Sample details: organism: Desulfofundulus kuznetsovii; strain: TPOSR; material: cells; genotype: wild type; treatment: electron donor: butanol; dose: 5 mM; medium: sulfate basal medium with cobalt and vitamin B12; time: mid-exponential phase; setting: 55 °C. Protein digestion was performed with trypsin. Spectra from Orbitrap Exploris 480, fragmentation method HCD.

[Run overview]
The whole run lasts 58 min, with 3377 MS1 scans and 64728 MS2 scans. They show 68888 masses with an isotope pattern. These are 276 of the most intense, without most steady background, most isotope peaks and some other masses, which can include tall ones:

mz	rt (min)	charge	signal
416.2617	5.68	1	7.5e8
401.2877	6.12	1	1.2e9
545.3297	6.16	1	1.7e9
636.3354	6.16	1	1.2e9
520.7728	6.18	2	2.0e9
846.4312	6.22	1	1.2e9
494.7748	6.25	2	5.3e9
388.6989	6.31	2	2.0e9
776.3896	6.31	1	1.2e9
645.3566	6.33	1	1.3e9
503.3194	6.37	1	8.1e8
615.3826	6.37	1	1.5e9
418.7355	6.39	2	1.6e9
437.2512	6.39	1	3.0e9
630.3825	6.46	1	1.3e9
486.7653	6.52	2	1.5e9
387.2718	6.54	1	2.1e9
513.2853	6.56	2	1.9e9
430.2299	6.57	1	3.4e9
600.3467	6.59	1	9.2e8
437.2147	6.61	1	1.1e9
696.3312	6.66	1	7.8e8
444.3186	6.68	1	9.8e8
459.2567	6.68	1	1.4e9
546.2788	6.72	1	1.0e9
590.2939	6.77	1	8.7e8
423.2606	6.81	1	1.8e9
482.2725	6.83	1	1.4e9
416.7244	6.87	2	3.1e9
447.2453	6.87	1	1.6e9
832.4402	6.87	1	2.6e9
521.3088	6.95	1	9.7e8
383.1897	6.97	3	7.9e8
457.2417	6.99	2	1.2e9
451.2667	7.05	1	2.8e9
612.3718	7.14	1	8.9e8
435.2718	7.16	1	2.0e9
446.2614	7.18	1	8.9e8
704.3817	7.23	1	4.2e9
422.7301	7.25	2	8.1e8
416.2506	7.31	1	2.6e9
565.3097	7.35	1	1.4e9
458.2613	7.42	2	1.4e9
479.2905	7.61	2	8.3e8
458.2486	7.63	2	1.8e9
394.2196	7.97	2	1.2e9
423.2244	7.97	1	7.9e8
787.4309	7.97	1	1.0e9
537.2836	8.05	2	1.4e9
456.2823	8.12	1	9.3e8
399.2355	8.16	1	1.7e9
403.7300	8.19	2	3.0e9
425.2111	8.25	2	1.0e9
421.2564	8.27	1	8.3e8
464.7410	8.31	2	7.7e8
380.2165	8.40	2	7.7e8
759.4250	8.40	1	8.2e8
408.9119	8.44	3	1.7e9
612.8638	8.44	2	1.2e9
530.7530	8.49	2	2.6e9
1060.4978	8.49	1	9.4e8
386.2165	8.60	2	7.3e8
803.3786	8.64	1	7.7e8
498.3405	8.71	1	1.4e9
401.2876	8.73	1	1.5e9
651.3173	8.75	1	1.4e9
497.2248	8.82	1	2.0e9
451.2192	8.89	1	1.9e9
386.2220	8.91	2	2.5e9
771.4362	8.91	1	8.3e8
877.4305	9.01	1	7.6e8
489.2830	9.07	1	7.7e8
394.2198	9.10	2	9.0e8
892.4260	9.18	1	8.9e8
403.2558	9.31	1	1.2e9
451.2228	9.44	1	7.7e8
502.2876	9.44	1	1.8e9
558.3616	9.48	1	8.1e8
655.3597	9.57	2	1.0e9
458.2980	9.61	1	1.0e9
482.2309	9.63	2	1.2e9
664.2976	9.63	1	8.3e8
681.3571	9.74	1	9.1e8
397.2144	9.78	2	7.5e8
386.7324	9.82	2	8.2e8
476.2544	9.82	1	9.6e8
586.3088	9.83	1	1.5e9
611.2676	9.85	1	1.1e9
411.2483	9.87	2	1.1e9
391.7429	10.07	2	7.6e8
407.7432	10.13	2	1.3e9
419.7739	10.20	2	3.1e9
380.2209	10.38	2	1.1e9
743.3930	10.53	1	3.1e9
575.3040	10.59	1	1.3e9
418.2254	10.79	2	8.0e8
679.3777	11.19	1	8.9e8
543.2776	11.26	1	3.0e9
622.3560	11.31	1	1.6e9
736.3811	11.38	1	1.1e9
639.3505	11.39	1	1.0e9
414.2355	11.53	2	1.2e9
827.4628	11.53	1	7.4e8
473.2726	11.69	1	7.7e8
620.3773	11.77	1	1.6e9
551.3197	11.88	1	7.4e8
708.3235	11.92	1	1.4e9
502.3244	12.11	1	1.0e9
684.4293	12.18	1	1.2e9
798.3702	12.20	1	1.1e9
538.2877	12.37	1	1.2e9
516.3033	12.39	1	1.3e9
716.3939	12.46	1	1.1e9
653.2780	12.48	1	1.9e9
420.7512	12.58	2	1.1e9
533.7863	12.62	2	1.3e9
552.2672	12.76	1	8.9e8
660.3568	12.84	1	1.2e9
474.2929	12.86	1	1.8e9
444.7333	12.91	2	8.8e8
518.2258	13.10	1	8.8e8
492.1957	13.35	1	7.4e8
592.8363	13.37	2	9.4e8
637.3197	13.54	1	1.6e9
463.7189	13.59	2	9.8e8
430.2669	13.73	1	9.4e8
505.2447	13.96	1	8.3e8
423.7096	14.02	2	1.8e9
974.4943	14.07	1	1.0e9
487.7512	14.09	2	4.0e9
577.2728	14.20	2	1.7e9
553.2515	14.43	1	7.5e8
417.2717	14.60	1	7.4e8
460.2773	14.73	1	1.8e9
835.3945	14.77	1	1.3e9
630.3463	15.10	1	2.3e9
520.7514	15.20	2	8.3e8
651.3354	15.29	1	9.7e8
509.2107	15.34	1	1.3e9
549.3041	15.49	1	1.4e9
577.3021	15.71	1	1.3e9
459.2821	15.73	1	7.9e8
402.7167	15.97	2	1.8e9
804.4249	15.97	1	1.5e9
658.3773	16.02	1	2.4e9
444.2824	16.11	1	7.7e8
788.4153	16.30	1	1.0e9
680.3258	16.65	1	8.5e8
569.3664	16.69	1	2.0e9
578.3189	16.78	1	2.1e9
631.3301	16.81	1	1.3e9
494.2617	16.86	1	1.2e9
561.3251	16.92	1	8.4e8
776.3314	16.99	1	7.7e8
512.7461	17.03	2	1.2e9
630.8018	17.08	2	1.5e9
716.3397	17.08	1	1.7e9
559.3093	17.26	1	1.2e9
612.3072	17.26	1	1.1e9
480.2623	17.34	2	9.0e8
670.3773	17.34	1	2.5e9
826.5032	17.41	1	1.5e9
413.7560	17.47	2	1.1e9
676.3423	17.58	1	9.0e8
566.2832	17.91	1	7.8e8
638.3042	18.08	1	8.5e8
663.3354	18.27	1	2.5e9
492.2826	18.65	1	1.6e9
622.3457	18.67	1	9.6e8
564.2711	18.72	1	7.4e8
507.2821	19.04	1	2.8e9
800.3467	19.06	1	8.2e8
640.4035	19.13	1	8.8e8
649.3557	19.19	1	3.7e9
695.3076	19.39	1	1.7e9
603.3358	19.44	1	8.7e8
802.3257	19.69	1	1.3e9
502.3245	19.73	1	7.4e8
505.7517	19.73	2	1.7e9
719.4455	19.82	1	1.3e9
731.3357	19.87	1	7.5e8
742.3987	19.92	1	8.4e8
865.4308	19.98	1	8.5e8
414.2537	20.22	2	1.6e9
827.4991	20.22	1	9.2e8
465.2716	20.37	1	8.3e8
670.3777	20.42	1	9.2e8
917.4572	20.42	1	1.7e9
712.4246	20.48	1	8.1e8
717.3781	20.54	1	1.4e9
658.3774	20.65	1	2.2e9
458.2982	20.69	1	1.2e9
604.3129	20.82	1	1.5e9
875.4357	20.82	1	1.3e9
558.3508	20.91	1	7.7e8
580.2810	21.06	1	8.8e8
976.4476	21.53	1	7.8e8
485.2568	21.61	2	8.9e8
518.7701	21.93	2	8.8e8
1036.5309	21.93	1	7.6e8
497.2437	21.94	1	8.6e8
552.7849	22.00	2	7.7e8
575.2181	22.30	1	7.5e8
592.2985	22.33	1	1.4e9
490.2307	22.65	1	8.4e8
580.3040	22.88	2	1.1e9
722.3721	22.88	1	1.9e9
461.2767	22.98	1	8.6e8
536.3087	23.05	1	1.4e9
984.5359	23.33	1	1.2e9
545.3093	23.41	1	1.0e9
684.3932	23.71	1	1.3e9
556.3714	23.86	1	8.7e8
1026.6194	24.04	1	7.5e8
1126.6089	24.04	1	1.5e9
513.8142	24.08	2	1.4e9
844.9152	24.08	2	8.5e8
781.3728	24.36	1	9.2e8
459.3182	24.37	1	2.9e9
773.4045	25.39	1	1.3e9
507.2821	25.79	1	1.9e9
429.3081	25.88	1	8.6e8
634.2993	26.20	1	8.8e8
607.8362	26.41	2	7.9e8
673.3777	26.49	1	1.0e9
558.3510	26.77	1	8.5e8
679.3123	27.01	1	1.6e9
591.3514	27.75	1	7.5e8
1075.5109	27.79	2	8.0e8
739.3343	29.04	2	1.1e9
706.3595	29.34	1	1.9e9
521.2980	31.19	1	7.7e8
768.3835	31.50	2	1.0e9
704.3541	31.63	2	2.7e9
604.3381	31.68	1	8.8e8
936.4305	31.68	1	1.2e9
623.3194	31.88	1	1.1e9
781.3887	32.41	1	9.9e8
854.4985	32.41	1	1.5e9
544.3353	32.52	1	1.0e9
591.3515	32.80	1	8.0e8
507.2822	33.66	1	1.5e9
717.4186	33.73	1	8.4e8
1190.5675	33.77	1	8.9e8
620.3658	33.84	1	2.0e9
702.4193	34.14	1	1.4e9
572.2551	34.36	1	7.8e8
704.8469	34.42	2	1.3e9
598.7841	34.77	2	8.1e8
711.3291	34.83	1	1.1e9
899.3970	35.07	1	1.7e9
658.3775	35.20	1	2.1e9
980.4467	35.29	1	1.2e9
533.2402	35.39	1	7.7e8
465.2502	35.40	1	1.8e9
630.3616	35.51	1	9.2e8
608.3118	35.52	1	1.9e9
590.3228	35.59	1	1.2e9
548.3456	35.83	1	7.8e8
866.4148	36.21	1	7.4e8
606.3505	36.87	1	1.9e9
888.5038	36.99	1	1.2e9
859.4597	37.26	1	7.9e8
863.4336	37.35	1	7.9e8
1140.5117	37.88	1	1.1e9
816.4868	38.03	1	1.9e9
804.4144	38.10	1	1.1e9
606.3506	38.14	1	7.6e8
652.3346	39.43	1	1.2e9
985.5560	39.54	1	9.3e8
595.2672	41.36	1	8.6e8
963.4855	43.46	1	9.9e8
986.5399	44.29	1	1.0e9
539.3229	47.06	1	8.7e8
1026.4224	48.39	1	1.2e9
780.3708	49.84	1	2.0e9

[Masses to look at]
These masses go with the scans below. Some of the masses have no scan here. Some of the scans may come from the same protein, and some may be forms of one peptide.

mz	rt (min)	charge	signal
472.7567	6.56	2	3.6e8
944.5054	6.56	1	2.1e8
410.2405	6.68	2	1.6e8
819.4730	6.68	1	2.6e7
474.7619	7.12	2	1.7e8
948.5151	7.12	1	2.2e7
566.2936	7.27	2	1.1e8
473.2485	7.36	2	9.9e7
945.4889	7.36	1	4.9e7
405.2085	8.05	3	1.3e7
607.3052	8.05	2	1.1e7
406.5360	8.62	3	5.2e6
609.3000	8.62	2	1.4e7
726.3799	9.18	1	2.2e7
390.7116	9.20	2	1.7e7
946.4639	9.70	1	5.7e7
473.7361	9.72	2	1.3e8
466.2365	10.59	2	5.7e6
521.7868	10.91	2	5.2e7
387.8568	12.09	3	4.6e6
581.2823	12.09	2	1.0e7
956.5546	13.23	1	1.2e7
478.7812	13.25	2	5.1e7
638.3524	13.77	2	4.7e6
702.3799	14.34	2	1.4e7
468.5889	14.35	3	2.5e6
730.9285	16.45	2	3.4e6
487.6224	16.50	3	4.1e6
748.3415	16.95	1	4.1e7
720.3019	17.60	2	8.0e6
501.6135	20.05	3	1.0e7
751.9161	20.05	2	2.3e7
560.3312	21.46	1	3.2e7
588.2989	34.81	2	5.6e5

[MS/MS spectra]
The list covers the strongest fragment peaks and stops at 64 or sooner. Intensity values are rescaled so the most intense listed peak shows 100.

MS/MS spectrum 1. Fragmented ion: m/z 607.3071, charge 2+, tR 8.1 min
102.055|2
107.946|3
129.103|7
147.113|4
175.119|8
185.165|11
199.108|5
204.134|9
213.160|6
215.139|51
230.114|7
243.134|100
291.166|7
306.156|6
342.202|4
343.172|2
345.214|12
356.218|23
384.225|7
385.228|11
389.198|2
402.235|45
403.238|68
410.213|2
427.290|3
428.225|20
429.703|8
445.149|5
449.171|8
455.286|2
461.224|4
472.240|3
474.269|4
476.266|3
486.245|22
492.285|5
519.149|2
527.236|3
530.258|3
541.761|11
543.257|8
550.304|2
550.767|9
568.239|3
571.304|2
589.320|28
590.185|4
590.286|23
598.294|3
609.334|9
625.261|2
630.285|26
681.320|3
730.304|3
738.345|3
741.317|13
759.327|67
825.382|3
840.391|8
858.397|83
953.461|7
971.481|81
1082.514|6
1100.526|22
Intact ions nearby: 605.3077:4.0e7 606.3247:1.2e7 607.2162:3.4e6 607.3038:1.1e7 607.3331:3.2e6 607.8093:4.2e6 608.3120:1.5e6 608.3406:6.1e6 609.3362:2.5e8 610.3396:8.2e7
Top candidate: IEIVESDHGSK (secure, 99%)
Source protein: Branched-chain amino acid transport system substrate-binding protein (SAMN02745219_00112, A0A1M6ADM6, Desulfofundulus thermosubterraneus)
Peak annotations: 243.13 b2 | 858.40 y8 | 971.48 y9 | 759.33 y7 | 215.14 a2 | 630.29 y6 | 356.22 b3 | 486.25 y9^2+ | 1100.53 y10 | 428.23 y4 | 741.32 y7-H2O | 185.17 int. IV-CO | 541.76 y10-H2O^2+ | 550.77 y10^2+ | 429.70 y8^2+ | 543.26 y5 | 840.39 y8-H2O | 129.10 y1-H2O | 953.46 y9-H2O | 291.17 y3 | 1082.51 y10-H2O | 213.16 int. IV | 342.20 int. EIV | 147.11 y1 | 427.29 a4 | 455.29 b4 | 410.21 y4-H2O | 102.06 Imm-E

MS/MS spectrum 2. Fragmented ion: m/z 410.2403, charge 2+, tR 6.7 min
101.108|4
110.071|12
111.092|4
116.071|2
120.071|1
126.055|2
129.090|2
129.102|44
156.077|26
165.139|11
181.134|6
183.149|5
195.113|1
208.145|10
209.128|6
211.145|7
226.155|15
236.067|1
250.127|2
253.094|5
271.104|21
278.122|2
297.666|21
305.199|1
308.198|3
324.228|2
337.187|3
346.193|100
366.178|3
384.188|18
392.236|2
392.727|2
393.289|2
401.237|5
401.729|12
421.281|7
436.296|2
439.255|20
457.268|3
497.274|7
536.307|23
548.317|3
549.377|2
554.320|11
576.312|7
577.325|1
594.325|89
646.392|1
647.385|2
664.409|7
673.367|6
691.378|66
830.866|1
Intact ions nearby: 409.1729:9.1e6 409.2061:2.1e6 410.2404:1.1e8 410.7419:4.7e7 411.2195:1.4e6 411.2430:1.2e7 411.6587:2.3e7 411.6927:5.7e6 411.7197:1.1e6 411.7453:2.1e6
Top candidate: KPPIIDH (secure, 99%)
Source protein: Dissimilatory sulfite reductase beta subunit (SAMN02745219_00873, A0A1M6DA33, Desulfofundulus thermosubterraneus)
Peak annotations: 346.19 y6^2+ | 594.33 y5 | 691.38 y6 | 156.08 y1 | 536.31 int. PPIID | 271.10 y2 | 297.67 y5^2+ | 439.26 int. PIID | 384.19 y3 | 226.16 b2 | 401.73 precursor-NH3^2+ | 110.07 Imm-H | 208.15 b2-H2O | 211.15 int. PI | 421.28 int. PPII | 497.27 y4 | 576.31 y5-H2O | 664.41 b6 | 673.37 y6-H2O | 209.13 b2-NH3 | 401.24 precursor-H2O^2+ | 183.15 int. PI-CO | 253.09 y2-H2O | 101.11 a1 | 337.19 y6-H2O^2+ | 366.18 y3-H2O | 308.20 int. PPI | 324.23 int. PII | 436.30 b4 | 549.38 b5 | 195.11 int. PP | 646.39 b6-H2O | 305.20 b3-H2O

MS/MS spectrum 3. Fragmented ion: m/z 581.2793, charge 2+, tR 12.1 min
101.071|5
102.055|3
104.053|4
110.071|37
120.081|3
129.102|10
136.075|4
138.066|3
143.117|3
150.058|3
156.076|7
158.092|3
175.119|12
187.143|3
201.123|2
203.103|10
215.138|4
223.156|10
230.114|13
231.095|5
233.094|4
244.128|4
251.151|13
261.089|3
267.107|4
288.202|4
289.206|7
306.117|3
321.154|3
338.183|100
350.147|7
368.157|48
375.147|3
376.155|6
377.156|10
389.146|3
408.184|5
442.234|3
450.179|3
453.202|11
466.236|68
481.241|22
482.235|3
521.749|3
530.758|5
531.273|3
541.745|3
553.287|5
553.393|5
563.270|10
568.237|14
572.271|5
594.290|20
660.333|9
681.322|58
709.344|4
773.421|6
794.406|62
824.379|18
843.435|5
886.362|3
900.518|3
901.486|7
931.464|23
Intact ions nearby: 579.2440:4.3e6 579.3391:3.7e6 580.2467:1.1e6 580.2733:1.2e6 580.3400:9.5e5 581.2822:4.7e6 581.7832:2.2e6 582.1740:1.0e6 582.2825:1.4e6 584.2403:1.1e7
Top candidate: TEHLIDDYR (secure, 99%)
Source protein: Dissimilatory sulfite reductase beta subunit (SAMN02745219_00873, A0A1M6DA33, Desulfofundulus thermosubterraneus)
Peak annotations: 338.18 y2 | 466.24 y7^2+ | 794.41 y6 | 681.32 y5 | 368.16 b3 | 110.07 Imm-H | 931.46 y7 | 481.24 b4 | 824.38 b7 | 568.24 y4 | 251.15 int. HL | 175.12 y1 | 203.10 a2 | 223.16 int. HL-CO | 350.15 b3-H2O | 231.10 b2 | 530.76 y8^2+ | 572.27 precursor-H2O^2+ | 136.08 Imm-Y | 267.11 int. EH | 158.09 y1-NH3 | 521.75 y8-H2O^2+ | 102.06 Imm-E | 321.15 y2-NH3

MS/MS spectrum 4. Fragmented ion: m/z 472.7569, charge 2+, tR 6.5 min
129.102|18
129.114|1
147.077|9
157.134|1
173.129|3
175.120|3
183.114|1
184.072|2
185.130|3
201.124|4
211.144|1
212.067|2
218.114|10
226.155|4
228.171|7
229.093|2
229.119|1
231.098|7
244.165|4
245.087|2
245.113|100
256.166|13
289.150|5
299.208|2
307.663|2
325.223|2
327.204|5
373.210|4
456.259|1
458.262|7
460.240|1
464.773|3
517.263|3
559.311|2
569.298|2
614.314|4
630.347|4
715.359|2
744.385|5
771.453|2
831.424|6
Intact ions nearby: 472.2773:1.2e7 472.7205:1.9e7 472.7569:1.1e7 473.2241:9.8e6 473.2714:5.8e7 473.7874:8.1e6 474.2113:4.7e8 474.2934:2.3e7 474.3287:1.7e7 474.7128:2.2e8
Top candidate: ISNAVSEPK (probable, 90%)
Source protein: Dissimilatory sulfite reductase beta subunit (SAMN02745219_00873, A0A1M6DA33, Desulfofundulus thermosubterraneus)
Peak annotations: 129.10 y1-H2O | 831.42 y8 | 744.39 y7 | 226.16 y2-H2O | 244.17 y2 | 373.21 y3 | 201.12 b2 | 630.35 y6 | 173.13 a2 | 559.31 y5 | 183.11 b2-H2O | 460.24 y4

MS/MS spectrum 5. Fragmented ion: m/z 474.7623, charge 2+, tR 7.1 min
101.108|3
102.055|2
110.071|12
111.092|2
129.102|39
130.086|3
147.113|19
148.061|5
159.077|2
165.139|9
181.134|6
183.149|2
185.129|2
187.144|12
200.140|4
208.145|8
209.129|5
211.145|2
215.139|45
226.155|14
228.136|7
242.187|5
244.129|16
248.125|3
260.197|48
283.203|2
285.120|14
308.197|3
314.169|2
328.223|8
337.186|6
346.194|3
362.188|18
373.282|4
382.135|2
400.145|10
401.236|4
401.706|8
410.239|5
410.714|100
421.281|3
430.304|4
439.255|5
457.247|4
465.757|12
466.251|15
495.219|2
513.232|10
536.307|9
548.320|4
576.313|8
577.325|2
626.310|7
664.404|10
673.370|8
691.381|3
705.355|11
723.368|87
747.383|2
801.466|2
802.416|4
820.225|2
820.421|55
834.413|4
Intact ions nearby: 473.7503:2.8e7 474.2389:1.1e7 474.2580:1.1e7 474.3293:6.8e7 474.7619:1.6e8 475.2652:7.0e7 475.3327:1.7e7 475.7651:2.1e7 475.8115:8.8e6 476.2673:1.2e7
Against scan 2, this peptide measures about 129.04 Da heavier. Recurring here: scan 2's b2 and b6. Moved by the same mass: that scan's y1 to 285.12 (y2 here), y2 to 400.15 (y3 here), y3 to 513.23 (y4 here), y4 to 626.31 (y5 here), y5 to 723.37 (y6 here).
Top candidate: KPPIIDHE (secure, 99%)
Source protein: Dissimilatory sulfite reductase beta subunit (SAMN02745219_00873, A0A1M6DA33, Desulfofundulus thermosubterraneus)
Peak annotations: 410.71 y7^2+ | 723.37 y6 | 820.42 y7 | 362.19 y6^2+ | 466.25 precursor-NH3^2+ | 285.12 y2 | 226.16 b2 | 465.76 precursor-H2O^2+ | 110.07 Imm-H | 705.36 y6-H2O | 513.23 y4 | 400.15 y3 | 664.40 b6 | 536.31 int. PPIID | 576.31 int. PIIDH | 401.71 y7-H2O^2+ | 208.15 b2-H2O | 673.37 int. PPIIDH | 626.31 y5 | 148.06 y1 | 209.13 b2-NH3 | 439.26 int. PIID | 802.42 y7-H2O | 401.24 b7^2+ | 101.11 a1 | 421.28 int. PPII | 308.20 int. PPI | 183.15 int. PI-CO | 382.14 y3-H2O | 495.22 y4-H2O | 801.47 b7 | 102.06 Imm-E | 211.15 int. PI

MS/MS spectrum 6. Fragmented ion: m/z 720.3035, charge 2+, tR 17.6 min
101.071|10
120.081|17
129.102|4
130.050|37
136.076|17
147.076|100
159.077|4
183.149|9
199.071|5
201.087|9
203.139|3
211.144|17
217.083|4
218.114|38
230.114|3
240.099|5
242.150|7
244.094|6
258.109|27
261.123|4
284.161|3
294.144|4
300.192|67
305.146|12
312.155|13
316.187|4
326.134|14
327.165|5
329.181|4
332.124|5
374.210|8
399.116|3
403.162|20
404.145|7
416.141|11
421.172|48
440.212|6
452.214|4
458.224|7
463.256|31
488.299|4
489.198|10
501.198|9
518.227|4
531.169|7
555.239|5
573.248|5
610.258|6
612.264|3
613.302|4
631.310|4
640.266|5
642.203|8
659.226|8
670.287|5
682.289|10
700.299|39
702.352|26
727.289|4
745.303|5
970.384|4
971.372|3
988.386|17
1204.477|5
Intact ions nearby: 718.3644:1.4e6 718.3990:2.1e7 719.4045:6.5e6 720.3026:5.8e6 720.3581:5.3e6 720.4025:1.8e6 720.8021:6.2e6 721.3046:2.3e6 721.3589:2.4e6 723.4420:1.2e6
Top candidate: ESIQDGDQDFSAQ (secure, 99%)
Source protein: Branched-chain amino acid transport system substrate-binding protein (SAMN02745219_00112, A0A1M6ADM6, Desulfofundulus thermosubterraneus)
Peak annotations: 147.08 y1 | 421.17 int. DFSA | 218.11 y2 | 130.05 y1-NH3 | 988.39 b9 | 120.08 Imm-F | 312.16 b3-H2O | 305.15 y3 | 416.14 int. QDGD | 101.07 Imm-Q | 201.09 y2-NH3 | 458.22 b4 | 440.21 b4-H2O | 573.25 b5 | 555.24 b5-H2O | 745.30 b7 | 1204.48 b11-H2O | 199.07 b2-H2O | 970.38 b9-H2O | 329.18 int. SIQ | 452.21 y4 | 217.08 b2 | 727.29 b7-H2O | 612.26 b6-H2O

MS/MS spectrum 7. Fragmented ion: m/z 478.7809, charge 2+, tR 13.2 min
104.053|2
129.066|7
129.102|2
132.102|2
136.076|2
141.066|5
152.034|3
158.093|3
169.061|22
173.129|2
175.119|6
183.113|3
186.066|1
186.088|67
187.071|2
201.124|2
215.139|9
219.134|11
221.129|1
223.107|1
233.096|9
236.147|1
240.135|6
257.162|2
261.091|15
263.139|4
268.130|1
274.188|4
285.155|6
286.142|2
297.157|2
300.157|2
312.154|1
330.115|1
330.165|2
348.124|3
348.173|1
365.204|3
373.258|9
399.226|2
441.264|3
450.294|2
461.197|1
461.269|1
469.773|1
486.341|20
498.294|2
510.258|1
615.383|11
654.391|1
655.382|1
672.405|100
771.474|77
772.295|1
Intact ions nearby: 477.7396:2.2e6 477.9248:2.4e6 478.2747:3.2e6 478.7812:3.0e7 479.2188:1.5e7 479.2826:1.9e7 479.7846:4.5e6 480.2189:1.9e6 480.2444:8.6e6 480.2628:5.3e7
Top candidate: GQVGEIVVR (secure, 99%)
Source protein: Long-chain acyl-CoA synthetase (SAMN02745219_00613, A0A1M6CA25, Desulfofundulus thermosubterraneus)
Peak annotations: 672.41 y6 | 771.47 y7 | 186.09 b2 | 169.06 b2-NH3 | 486.34 y4 | 615.38 y5 | 373.26 y3 | 175.12 y1 | 285.16 b3 | 274.19 y2 | 158.09 a2 | 441.26 y8-H2O^2+ | 257.16 a3 | 399.23 int. VGEI | 286.14 int. VGE | 300.16 int. GEI | 187.07 int. GE | 654.39 y6-H2O | 655.38 y6-NH3 | 268.13 b3-NH3 | 469.77 precursor-H2O^2+

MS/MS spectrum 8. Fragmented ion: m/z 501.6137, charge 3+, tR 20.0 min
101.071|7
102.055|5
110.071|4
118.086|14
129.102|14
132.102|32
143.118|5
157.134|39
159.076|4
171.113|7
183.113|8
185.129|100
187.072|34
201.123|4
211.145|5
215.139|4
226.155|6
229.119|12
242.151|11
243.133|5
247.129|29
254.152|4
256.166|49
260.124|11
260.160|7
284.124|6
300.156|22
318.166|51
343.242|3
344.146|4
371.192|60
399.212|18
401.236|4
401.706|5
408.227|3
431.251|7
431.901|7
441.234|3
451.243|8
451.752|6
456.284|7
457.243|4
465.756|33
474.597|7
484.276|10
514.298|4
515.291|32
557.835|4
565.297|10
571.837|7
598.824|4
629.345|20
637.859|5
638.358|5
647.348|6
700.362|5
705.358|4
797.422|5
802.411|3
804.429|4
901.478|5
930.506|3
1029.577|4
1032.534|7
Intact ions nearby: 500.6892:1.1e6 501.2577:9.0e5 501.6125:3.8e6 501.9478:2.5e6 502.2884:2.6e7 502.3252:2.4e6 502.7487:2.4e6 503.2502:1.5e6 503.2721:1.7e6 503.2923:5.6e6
Top candidate: KPPIIDHEVIDQV (secure, 99%)
Source protein: Dissimilatory sulfite reductase beta subunit (SAMN02745219_00873, A0A1M6DA33, Desulfofundulus thermosubterraneus)
Peak annotations: 465.76 b8^2+ | 515.29 b9^2+ | 629.35 b11^2+ | 118.09 y1 | 229.12 y2-NH3 | 101.07 Imm-Q | 571.84 b10^2+ | 226.16 b2 | 102.06 Imm-E | 401.24 b7^2+ | 344.15 y3-NH3 | 457.24 b8-NH3^2+ | 1029.58 b9 | 110.07 Imm-H | 930.51 b8

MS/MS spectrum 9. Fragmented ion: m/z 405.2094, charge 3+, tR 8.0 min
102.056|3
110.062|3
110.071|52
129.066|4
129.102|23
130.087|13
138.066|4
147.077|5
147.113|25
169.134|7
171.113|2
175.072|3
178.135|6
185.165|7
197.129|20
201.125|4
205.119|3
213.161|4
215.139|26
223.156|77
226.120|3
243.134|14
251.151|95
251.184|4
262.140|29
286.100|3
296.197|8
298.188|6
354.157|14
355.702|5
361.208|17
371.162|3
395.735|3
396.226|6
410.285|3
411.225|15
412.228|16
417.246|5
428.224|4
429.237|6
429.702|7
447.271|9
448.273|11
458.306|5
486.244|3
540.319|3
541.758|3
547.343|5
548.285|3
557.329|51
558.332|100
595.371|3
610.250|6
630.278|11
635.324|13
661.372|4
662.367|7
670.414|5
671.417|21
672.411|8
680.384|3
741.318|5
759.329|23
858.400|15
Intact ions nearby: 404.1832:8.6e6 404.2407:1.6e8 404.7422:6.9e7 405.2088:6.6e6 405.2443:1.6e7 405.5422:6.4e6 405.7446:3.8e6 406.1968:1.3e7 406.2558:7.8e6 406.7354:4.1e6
The same neutral mass as scan 1, in a different charge state and at about the same time. The peaks in common include scan 1's b2, y1, y4, y6, y7, y8, y8^2+ and y9^2+.
Top candidate: IEIVESDHGSK (secure, 99%)
Source protein: Branched-chain amino acid transport system substrate-binding protein (SAMN02745219_00112, A0A1M6ADM6, Desulfofundulus thermosubterraneus)
Peak annotations: 110.07 Imm-H | 215.14 a2 | 147.11 y1 | 759.33 y7 | 129.10 y1-H2O | 858.40 y8 | 243.13 b2 | 130.09 y1-NH3 | 630.28 y6 | 429.70 y8^2+ | 429.24 int. IVES | 741.32 y7-H2O | 428.22 y4 | 371.16 y7-H2O^2+ | 541.76 y10-H2O^2+ | 102.06 Imm-E | 486.24 y9^2+

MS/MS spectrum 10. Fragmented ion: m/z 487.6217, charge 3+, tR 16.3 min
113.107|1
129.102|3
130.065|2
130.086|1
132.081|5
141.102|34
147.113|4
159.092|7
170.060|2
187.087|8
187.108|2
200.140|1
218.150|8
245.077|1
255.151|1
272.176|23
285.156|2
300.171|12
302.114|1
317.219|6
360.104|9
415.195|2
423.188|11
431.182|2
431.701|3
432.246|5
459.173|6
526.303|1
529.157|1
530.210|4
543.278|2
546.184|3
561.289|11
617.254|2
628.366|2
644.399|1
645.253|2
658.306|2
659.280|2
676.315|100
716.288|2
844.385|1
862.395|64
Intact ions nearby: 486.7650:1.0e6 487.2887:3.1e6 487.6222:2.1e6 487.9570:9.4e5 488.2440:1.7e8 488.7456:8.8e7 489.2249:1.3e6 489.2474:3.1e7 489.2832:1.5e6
Top candidate: KPGSVGPPIPGVEVK (uncertain, 60%)
Source protein: Long-chain acyl-CoA synthetase (SAMN02745219_00613, A0A1M6CA25, Desulfofundulus thermosubterraneus), if the peptide is right
Peak annotations: 147.11 y1 | 129.10 y1-H2O | 628.37 y6 | 130.09 y1-NH3 | 526.30 b6

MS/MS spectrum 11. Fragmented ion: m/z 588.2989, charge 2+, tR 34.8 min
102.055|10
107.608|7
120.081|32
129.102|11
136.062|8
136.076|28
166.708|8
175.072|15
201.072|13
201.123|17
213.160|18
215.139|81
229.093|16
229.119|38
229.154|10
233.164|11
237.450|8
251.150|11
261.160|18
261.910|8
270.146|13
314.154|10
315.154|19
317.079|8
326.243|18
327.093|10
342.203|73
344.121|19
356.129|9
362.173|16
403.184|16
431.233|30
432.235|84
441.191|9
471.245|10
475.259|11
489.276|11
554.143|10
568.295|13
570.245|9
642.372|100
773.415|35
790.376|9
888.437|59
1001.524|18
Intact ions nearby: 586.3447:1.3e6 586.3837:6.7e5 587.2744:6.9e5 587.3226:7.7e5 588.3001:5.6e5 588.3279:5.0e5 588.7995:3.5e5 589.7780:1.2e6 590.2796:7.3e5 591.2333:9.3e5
Top candidate: SSLDMPAWLR (probable, 90%)
Source protein: Deoxyribonuclease-4 (SAMN02745219_03045, A0A1M6L4C7, Desulfofundulus thermosubterraneus)
Peak annotations: 642.37 y5 | 888.44 y7 | 773.42 y6 | 1001.52 y8 | 403.18 b4 | 175.07 b2 | 270.15 b3-H2O

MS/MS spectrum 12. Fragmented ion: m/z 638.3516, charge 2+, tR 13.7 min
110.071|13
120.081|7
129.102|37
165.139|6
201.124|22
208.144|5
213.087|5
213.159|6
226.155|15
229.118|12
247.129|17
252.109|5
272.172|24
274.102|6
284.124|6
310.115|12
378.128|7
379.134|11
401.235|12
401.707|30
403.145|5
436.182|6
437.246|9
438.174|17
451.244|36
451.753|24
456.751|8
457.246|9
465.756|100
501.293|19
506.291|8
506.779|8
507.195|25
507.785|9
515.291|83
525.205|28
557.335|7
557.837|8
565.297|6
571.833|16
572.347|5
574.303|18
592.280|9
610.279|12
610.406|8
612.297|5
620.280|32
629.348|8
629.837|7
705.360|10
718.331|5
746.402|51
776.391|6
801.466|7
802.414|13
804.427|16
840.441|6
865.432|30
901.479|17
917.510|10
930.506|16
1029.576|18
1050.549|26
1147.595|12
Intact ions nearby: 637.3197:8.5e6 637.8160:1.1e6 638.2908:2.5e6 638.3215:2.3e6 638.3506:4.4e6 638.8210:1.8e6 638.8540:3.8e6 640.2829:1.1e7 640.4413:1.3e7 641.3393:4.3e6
Compared with scan 8, this peptide measures about 227.13 Da lighter. The peaks in common include scan 8's b2, b7^2+, b8, b8^2+, b9, b9^2+ and b10^2+.
Top candidate: KPPIIDHEVID (secure, 99%)
Source protein: Dissimilatory sulfite reductase beta subunit (SAMN02745219_00873, A0A1M6DA33, Desulfofundulus thermosubterraneus)
Peak annotations: 465.76 b8^2+ | 515.29 b9^2+ | 1050.55 y9 | 1029.58 b9 | 574.30 y10^2+ | 247.13 y2 | 571.83 b10^2+ | 930.51 b8 | 226.16 b2 | 110.07 Imm-H | 401.24 b7^2+ | 229.12 y2-H2O | 1147.60 y10 | 705.36 int. PIIDHE | 457.25 b8-NH3^2+ | 456.75 b8-H2O^2+ | 506.78 b9-NH3^2+ | 506.29 b9-H2O^2+ | 629.35 precursor-H2O^2+ | 629.84 precursor-NH3^2+ | 801.47 b7 | 565.30 y10-H2O^2+ | 213.16 int. VI | 208.14 b2-H2O | 612.30 y5

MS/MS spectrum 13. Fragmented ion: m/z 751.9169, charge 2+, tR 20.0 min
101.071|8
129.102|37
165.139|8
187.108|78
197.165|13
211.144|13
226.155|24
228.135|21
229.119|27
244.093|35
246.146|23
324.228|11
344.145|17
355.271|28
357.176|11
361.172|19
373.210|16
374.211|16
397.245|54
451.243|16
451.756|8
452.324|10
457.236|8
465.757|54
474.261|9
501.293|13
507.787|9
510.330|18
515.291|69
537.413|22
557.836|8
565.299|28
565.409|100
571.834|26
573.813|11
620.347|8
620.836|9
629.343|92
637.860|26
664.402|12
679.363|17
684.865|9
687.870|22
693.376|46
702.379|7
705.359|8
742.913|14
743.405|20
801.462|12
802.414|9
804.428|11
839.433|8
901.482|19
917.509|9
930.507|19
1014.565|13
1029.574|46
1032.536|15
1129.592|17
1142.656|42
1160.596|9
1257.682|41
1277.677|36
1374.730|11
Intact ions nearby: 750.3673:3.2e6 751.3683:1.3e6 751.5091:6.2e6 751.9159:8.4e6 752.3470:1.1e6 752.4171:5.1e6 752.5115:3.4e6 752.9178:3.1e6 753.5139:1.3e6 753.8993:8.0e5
Same neutral mass as scan 8, in a different charge state and at about the same time. Recurring here: that scan's b2, b8, b8^2+, b9, b9^2+, b10^2+ and b11^2+.
Top candidate: KPPIIDHEVIDQV (secure, 99%)
Source protein: Dissimilatory sulfite reductase beta subunit (SAMN02745219_00873, A0A1M6DA33, Desulfofundulus thermosubterraneus)
Peak annotations: 629.34 b11^2+ | 515.29 b9^2+ | 465.76 b8^2+ | 1029.57 b9 | 693.38 b12^2+ | 1142.66 b10 | 1257.68 b11 | 1277.68 y11 | 244.09 int. DQ | 229.12 y2-NH3 | 571.83 b10^2+ | 226.16 b2 | 246.15 y2 | 687.87 y12^2+ | 228.14 y2-H2O | 743.41 precursor-NH3^2+ | 930.51 b8 | 361.17 y3 | 344.15 y3-NH3 | 742.91 precursor-H2O^2+ | 211.14 int. PI | 801.46 b7 | 664.40 b6 | 1374.73 y12 | 357.18 int. IDQ | 324.23 int. PII | 684.87 b12-NH3^2+ | 620.84 b11-NH3^2+ | 474.26 y4 | 101.07 Imm-Q | 620.35 b11-H2O^2+ | 839.43 y7 | 705.36 int. PIIDHE

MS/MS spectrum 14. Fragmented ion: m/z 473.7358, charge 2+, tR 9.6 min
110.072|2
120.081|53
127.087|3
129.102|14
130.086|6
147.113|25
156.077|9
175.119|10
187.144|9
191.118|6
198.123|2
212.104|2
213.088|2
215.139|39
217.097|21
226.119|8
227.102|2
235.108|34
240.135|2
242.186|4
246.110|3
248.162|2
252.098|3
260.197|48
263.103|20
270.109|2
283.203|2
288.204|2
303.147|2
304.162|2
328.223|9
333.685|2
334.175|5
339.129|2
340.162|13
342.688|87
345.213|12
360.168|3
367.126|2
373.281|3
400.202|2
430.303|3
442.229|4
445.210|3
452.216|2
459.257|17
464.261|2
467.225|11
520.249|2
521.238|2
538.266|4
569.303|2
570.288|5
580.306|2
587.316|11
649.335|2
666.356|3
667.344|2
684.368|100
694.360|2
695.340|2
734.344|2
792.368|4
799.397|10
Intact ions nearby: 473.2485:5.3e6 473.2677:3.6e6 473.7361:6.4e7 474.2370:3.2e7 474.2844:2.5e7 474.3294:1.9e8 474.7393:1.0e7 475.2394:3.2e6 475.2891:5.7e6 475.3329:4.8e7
Top candidate: FDPQNPTK (secure, 99%)
Source protein: a variant or close relative of Dissimilatory sulfite reductase beta subunit (SAMN02745219_00873, A0A1M6DA33, Desulfofundulus thermosubterraneus)
Peak annotations: 684.37 y6 | 342.69 y6^2+ | 120.08 Imm-F | 235.11 a2 | 147.11 y1 | 263.10 b2 | 459.26 y4 | 129.10 y1-H2O | 340.16 int. PQN | 345.21 y3 | 587.32 y5 | 799.40 y7 | 226.12 int. PQ | 130.09 y1-NH3 | 570.29 y5-NH3 | 334.18 y6-NH3^2+ | 442.23 y4-NH3 | 538.27 int. PQNPT | 666.36 y6-H2O | 667.34 y6-NH3 | 400.20 y7^2+ | 333.69 y6-H2O^2+ | 569.30 y5-H2O | 212.10 int. NP | 213.09 int. DP | 248.16 y2 | 198.12 int. PQ-CO

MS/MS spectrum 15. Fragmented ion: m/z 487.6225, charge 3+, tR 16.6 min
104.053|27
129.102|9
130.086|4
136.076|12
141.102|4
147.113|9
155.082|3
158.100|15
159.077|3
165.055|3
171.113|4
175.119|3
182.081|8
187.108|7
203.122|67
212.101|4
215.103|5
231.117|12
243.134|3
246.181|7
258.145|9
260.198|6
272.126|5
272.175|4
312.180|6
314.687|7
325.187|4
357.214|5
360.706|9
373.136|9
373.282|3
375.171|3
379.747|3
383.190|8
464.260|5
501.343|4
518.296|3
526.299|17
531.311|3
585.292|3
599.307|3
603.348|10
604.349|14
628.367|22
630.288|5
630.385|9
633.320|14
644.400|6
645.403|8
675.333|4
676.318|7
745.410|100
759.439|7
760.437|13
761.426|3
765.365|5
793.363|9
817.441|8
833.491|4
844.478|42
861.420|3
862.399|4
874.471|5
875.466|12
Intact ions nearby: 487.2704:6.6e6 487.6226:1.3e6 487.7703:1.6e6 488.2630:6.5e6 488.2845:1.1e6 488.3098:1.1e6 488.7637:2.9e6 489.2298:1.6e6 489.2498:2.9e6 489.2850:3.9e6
Top candidate: KPGSVGPPIPGVEVK (probable, 90%)
Source protein: Long-chain acyl-CoA synthetase (SAMN02745219_00613, A0A1M6CA25, Desulfofundulus thermosubterraneus)
Peak annotations: 628.37 y6 | 526.30 b6 | 129.10 y1-H2O | 360.71 b8^2+ | 147.11 y1 | 246.18 y2 | 314.69 y6^2+ | 312.18 b7^2+ | 357.21 y3-H2O | 833.49 b9 | 130.09 y1-NH3 | 531.31 y5

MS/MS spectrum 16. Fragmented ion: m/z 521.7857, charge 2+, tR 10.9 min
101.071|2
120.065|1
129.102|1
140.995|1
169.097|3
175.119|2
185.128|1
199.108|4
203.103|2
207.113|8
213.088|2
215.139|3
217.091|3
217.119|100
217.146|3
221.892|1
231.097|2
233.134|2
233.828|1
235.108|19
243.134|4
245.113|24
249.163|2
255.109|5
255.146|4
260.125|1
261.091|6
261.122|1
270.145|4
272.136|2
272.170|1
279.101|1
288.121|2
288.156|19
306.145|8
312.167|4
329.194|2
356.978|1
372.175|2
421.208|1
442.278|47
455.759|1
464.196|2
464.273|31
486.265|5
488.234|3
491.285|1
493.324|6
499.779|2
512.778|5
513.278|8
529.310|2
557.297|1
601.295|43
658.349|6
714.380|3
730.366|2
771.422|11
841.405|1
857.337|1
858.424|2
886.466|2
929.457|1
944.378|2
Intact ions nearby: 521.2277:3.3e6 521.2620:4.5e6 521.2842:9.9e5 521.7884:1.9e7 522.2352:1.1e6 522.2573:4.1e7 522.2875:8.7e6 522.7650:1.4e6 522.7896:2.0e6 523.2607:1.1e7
Top candidate: DRITDIGPR (secure, 99%)
Source protein: Dissimilatory sulfite reductase beta subunit (SAMN02745219_00873, A0A1M6DA33, Desulfofundulus thermosubterraneus)
Peak annotations: 442.28 y4 | 601.30 b5 | 464.27 y8^2+ | 513.28 precursor-NH3^2+ | 658.35 y6 | 255.11 b2-NH3 | 486.27 b4 | 512.78 precursor-H2O^2+ | 312.17 y3-NH3 | 255.15 y2-NH3 | 714.38 b6 | 215.14 int. IT | 272.14 b2 | 329.19 y3 | 175.12 y1 | 455.76 y8-NH3^2+ | 272.17 y2

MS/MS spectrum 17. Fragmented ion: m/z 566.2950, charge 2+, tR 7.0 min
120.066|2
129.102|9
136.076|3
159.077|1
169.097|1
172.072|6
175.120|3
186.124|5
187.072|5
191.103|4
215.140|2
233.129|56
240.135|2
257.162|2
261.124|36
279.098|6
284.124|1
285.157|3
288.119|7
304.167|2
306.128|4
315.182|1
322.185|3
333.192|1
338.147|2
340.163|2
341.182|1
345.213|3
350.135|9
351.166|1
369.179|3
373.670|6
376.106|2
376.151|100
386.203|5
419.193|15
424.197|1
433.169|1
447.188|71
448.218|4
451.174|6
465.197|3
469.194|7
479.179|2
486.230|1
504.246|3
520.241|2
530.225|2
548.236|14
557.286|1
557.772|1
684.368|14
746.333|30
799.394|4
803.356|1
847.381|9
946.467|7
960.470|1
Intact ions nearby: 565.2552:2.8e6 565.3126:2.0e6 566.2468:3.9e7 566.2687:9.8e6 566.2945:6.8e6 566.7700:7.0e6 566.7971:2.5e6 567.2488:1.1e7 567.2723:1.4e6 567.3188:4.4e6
Compared with scan 14, this peptide measures about 185.12 Da heavier. Recurring here: that scan's y3, y6 and y7. Moved by the same mass: scan 14's b2 to 448.22 (b4 here).
Top candidate: GKFDPQNPTK (favoured, 65%)
Source protein: a variant or close relative of Dissimilatory sulfite reductase beta subunit (SAMN02745219_00873, A0A1M6DA33, Desulfofundulus thermosubterraneus), if the peptide is right
Peak annotations: 684.37 y6 | 129.10 y1-H2O | 946.47 y8 | 186.12 b2 | 799.39 y7 | 448.22 b4 | 285.16 y5-H2O^2+ | 345.21 y3 | 333.19 b3 | 169.10 b2-NH3 | 315.18 b3-H2O | 557.29 precursor-H2O^2+

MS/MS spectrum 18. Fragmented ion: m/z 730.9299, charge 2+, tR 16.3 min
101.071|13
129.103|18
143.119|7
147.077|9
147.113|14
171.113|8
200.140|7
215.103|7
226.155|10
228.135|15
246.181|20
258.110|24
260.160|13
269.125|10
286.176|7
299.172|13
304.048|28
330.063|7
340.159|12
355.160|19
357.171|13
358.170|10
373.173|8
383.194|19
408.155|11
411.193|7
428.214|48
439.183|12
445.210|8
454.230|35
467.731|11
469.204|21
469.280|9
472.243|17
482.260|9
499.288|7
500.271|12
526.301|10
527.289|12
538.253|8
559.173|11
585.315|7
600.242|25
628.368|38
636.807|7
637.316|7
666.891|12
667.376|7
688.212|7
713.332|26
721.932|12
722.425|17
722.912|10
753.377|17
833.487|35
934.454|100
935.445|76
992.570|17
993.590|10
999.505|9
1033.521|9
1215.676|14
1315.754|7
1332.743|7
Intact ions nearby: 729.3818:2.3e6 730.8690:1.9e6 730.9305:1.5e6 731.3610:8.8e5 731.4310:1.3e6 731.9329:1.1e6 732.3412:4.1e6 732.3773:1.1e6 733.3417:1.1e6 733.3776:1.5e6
The same neutral mass as scan 15, at another charge and at about the same time. The peaks in common include scan 15's b6, b9, y1, y2 and y6.
Top candidate: KPGSVGPPIPGVEVK (secure, 99%)
Source protein: Long-chain acyl-CoA synthetase (SAMN02745219_00613, A0A1M6CA25, Desulfofundulus thermosubterraneus)
Peak annotations: 628.37 y6 | 833.49 b9 | 246.18 y2 | 383.19 int. PGVE | 129.10 y1-H2O | 722.43 precursor-NH3^2+ | 992.57 y10 | 147.11 y1 | 1215.68 b13 | 666.89 y14^2+ | 721.93 precursor-H2O^2+ | 226.16 b2 | 526.30 b6 | 482.26 int. PGVEV | 469.28 b5 | 1332.74 y14

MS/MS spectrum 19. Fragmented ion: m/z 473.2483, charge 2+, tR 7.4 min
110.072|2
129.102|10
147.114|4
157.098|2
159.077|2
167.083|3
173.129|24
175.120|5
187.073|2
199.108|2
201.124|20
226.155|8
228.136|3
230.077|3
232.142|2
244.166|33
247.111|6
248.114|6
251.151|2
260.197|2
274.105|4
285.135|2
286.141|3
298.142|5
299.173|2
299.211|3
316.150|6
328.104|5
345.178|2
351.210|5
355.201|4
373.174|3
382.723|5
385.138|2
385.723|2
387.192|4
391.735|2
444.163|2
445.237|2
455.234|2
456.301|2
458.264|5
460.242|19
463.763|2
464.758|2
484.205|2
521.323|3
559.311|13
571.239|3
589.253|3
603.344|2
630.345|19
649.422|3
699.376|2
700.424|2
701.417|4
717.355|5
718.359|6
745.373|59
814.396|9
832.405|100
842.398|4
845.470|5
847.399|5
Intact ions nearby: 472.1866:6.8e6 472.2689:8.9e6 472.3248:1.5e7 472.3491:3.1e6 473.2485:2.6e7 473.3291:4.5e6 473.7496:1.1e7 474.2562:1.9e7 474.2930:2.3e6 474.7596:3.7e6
Compared with scan 4, the neutral mass is about 0.98 Da heavier. Recurring here: that scan's b2, y2, y4, y5 and y6. Moved by the same mass: that scan's y7 to 745.37, y8 to 832.41.
Top candidate: ISN(+0.98)AVSEPK (secure, 99%)
Source protein: Dissimilatory sulfite reductase beta subunit (SAMN02745219_00873, A0A1M6DA33, Desulfofundulus thermosubterraneus)
Peak annotations: 832.41 y8 | 745.37 y7 | 244.17 y2 | 173.13 a2 | 201.12 b2 | 630.35 y6 | 460.24 y4 | 559.31 y5 | 129.10 y1-H2O | 814.40 y8-H2O | 226.16 y2-H2O | 316.15 b3 | 298.14 b3-H2O | 355.20 y3-H2O | 147.11 y1 | 274.11 int. SN(+0.98)A | 387.19 b4 | 373.17 int. SN(+0.98)AV | 286.14 int. N(+0.98)AV | 159.08 int. N(+0.98)A-CO | 187.07 int. N(+0.98)A

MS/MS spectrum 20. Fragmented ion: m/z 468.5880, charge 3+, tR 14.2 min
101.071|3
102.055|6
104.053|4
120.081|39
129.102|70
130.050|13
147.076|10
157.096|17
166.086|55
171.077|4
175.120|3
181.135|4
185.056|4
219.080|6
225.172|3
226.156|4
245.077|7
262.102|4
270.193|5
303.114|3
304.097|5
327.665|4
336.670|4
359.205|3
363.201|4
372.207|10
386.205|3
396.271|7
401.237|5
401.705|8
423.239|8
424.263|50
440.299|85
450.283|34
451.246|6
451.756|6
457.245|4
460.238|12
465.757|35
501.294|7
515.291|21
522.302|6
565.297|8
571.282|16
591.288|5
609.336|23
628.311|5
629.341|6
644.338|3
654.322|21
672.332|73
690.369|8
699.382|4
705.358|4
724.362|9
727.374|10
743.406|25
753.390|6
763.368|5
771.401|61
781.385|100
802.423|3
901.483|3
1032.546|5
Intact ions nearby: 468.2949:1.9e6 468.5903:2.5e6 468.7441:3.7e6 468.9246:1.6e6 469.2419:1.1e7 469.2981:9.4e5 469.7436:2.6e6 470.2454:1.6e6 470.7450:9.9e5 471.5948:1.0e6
Relative to scan 13, the neutral mass is about 99.08 Da lighter. The peaks in common include that scan's b2, b8^2+, b9^2+ and b11^2+. Shifted by that mass: scan 13's y3 to 262.10 (y2 here).
Top candidate: KPPIIDHEVIDQ (favoured, 75%)
Source protein: Dissimilatory sulfite reductase beta subunit (SAMN02745219_00873, A0A1M6DA33, Desulfofundulus thermosubterraneus), if the peptide is right
Peak annotations: 465.76 b8^2+ | 515.29 b9^2+ | 130.05 y1-NH3 | 147.08 y1 | 245.08 y2-NH3 | 629.34 b11^2+ | 102.06 Imm-E | 401.24 b7^2+ | 262.10 y2 | 226.16 b2 | 457.25 b8-NH3^2+ | 101.07 Imm-Q

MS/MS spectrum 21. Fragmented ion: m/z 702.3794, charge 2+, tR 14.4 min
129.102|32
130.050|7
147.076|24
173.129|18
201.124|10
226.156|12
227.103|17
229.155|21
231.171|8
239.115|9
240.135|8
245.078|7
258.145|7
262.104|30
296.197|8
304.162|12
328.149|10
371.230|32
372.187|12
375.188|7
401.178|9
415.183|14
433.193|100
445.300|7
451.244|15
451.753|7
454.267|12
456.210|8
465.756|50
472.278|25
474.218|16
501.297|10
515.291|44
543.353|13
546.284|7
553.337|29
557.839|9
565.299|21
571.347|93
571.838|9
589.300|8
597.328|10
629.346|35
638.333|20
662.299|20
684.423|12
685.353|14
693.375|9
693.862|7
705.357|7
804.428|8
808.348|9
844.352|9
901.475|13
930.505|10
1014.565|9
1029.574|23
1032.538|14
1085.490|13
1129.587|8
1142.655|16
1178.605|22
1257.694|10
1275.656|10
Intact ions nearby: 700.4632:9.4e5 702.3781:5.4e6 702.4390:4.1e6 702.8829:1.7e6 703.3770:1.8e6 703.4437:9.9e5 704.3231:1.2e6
Relative to scan 13, this peptide measures about 99.08 Da lighter. The peaks in common include that scan's b8, b8^2+, b9, b9^2+, b10, b10^2+, b11 and b11^2+. Moved by the same mass: scan 13's y2 to 147.08 (y1 here), y3 to 262.10 (y2 here), y4 to 375.19 (y3 here), y11 to 1178.61 (y10 here), y12 to 1275.66 (y11 here).
Top candidate: KPPIIDHEVIDQ (secure, 99%)
Source protein: Dissimilatory sulfite reductase beta subunit (SAMN02745219_00873, A0A1M6DA33, Desulfofundulus thermosubterraneus)
Peak annotations: 465.76 b8^2+ | 515.29 b9^2+ | 629.35 b11^2+ | 262.10 y2 | 147.08 y1 | 1029.57 b9 | 1178.61 y10 | 638.33 y11^2+ | 1142.66 b10 | 226.16 b2 | 1275.66 y11 | 1257.69 b11 | 930.51 b8 | 571.84 b10^2+ | 693.38 precursor-H2O^2+ | 375.19 y3 | 705.36 int. PIIDHE | 693.86 precursor-NH3^2+ | 130.05 y1-NH3 | 245.08 y2-NH3

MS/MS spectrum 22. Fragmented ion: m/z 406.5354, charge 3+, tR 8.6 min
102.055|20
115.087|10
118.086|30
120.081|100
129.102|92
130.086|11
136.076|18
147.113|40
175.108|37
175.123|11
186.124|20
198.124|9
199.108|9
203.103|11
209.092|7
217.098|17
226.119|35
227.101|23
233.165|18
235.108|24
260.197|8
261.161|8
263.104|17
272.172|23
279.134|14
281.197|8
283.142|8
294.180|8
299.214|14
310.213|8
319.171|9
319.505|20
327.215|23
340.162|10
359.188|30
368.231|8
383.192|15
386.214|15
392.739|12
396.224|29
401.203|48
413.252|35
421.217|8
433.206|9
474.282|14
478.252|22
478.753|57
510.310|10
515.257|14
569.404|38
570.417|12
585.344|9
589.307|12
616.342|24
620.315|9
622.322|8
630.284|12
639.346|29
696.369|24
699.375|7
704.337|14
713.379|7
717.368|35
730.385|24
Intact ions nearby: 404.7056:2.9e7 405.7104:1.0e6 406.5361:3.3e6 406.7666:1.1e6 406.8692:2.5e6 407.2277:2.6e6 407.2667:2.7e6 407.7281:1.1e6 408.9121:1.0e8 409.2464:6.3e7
Relative to scan 14, the neutral mass is about 271.13 Da heavier. Recurring here: scan 14's b2. Moved by the same mass, divided by the ion's charge: that scan's y3 to 616.34 (y5 here), y4 to 730.39 (y6 here), y6^2+ to 478.25 (y8^2+ here).
Top candidate: FDPQNPTKDR (probable, 90%)
Source protein: a variant or close relative of Dissimilatory sulfite reductase beta subunit (SAMN02745219_00873, A0A1M6DA33, Desulfofundulus thermosubterraneus)
Peak annotations: 120.08 Imm-F | 616.34 y5 | 730.39 y6 | 235.11 a2 | 478.25 y8^2+ | 263.10 b2 | 319.17 y8^3+ | 421.22 y7-NH3^2+

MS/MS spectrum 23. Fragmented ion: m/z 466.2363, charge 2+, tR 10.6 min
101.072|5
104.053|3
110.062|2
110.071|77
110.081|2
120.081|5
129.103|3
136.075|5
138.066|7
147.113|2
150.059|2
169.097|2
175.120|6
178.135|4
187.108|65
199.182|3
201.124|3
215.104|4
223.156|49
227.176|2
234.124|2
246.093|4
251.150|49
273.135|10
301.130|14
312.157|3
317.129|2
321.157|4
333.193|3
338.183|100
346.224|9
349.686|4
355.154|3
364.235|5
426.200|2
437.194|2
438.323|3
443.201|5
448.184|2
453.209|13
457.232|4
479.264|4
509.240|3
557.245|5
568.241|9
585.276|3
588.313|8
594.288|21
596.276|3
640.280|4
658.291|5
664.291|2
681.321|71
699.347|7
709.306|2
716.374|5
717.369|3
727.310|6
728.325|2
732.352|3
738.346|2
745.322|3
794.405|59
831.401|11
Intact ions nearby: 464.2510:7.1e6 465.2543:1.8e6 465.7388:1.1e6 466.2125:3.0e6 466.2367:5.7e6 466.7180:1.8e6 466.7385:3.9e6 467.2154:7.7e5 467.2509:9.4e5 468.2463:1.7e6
Compared with scan 3, the neutral mass is about 230.09 Da lighter. Shared peaks include that scan's y1, y2, y4, y5 and y6. Moved by the same mass: that scan's b4 to 251.15 (b2 here), b7 to 594.29 (b5 here).
Top candidate: HLIDDYR (secure, 99%)
Source protein: Dissimilatory sulfite reductase beta subunit (SAMN02745219_00873, A0A1M6DA33, Desulfofundulus thermosubterraneus)
Peak annotations: 338.18 y2 | 110.07 Imm-H | 681.32 y5 | 794.41 y6 | 251.15 b2 | 223.16 a2 | 594.29 b5 | 453.21 y3 | 568.24 y4 | 346.22 b3-H2O | 175.12 y1 | 136.08 Imm-Y | 364.24 b3 | 321.16 y2-NH3 | 457.23 precursor-H2O^2+ | 479.26 b4 | 199.18 int. LI-CO | 664.29 y5-NH3 | 227.18 int. LI

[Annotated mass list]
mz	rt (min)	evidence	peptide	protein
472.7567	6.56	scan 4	ISNAVSEPK	Dissimilatory sulfite reductase beta subunit (A0A1M6DA33)
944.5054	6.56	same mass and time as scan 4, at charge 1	ISNAVSEPK	Dissimilatory sulfite reductase beta subunit (A0A1M6DA33)
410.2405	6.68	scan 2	KPPIIDH	Dissimilatory sulfite reductase beta subunit (A0A1M6DA33)
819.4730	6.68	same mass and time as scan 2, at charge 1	KPPIIDH	Dissimilatory sulfite reductase beta subunit (A0A1M6DA33)
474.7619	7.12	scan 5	KPPIIDHE	Dissimilatory sulfite reductase beta subunit (A0A1M6DA33)
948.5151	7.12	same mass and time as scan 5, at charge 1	KPPIIDHE	Dissimilatory sulfite reductase beta subunit (A0A1M6DA33)
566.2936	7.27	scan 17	GKFDPQNPTK (uncertain)	a variant or close relative of Dissimilatory sulfite reductase beta subunit (A0A1M6DA33), if the peptide is right
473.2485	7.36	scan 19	ISN(+0.98)AVSEPK	Dissimilatory sulfite reductase beta subunit (A0A1M6DA33)
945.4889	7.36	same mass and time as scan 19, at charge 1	ISN(+0.98)AVSEPK	Dissimilatory sulfite reductase beta subunit (A0A1M6DA33)
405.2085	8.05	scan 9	IEIVESDHGSK	Branched-chain amino acid transport system substrate-binding protein (A0A1M6ADM6)
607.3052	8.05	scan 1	IEIVESDHGSK	Branched-chain amino acid transport system substrate-binding protein (A0A1M6ADM6)
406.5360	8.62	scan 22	FDPQNPTKDR	a variant or close relative of Dissimilatory sulfite reductase beta subunit (A0A1M6DA33)
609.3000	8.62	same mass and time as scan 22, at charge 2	FDPQNPTKDR	a variant or close relative of Dissimilatory sulfite reductase beta subunit (A0A1M6DA33)
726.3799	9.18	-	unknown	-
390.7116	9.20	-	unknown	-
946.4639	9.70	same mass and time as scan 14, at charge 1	FDPQNPTK	a variant or close relative of Dissimilatory sulfite reductase beta subunit (A0A1M6DA33)
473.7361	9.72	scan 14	FDPQNPTK	a variant or close relative of Dissimilatory sulfite reductase beta subunit (A0A1M6DA33)
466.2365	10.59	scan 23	HLIDDYR	Dissimilatory sulfite reductase beta subunit (A0A1M6DA33)
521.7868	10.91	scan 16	DRITDIGPR	Dissimilatory sulfite reductase beta subunit (A0A1M6DA33)
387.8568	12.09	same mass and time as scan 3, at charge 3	TEHLIDDYR	Dissimilatory sulfite reductase beta subunit (A0A1M6DA33)
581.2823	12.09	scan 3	TEHLIDDYR	Dissimilatory sulfite reductase beta subunit (A0A1M6DA33)
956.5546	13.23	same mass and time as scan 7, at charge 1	GQVGEIVVR	Long-chain acyl-CoA synthetase (A0A1M6CA25)
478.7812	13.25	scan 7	GQVGEIVVR	Long-chain acyl-CoA synthetase (A0A1M6CA25)
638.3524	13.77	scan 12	KPPIIDHEVID	Dissimilatory sulfite reductase beta subunit (A0A1M6DA33)
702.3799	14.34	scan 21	KPPIIDHEVIDQ	Dissimilatory sulfite reductase beta subunit (A0A1M6DA33)
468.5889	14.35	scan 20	KPPIIDHEVIDQ (uncertain)	Dissimilatory sulfite reductase beta subunit (A0A1M6DA33), if the peptide is right
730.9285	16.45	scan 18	KPGSVGPPIPGVEVK	Long-chain acyl-CoA synthetase (A0A1M6CA25)
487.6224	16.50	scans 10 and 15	KPGSVGPPIPGVEVK	Long-chain acyl-CoA synthetase (A0A1M6CA25)
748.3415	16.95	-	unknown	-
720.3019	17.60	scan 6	ESIQDGDQDFSAQ	Branched-chain amino acid transport system substrate-binding protein (A0A1M6ADM6)
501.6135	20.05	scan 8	KPPIIDHEVIDQV	Dissimilatory sulfite reductase beta subunit (A0A1M6DA33)
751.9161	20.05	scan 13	KPPIIDHEVIDQV	Dissimilatory sulfite reductase beta subunit (A0A1M6DA33)
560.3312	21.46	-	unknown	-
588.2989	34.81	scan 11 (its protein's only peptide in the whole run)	SSLDMPAWLR	Deoxyribonuclease-4 (A0A1M6L4C7) (rests on one peptide)

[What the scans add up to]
- Scans 1, 6 and 9: 2 peptides of Branched-chain amino acid transport system substrate-binding protein (SAMN02745219_00112, A0A1M6ADM6, Desulfofundulus thermosubterraneus). These scans cover residues 86-96 and 216-228 of its 402 residues.
- Scans 2, 3, 4, 5, 8, 12, 13, 14, 16, 19, 21, 22 and 23: 11 peptides of Dissimilatory sulfite reductase beta subunit (SAMN02745219_00873, A0A1M6DA33, Desulfofundulus thermosubterraneus) or of its close relatives. Scans 17 and 20 may belong here too.
- Scans 7, 15 and 18: 2 peptides of Long-chain acyl-CoA synthetase (SAMN02745219_00613, A0A1M6CA25, Desulfofundulus thermosubterraneus). These scans cover residues 326-340 and 352-360 of its 514 residues. Scan 10 may belong here too.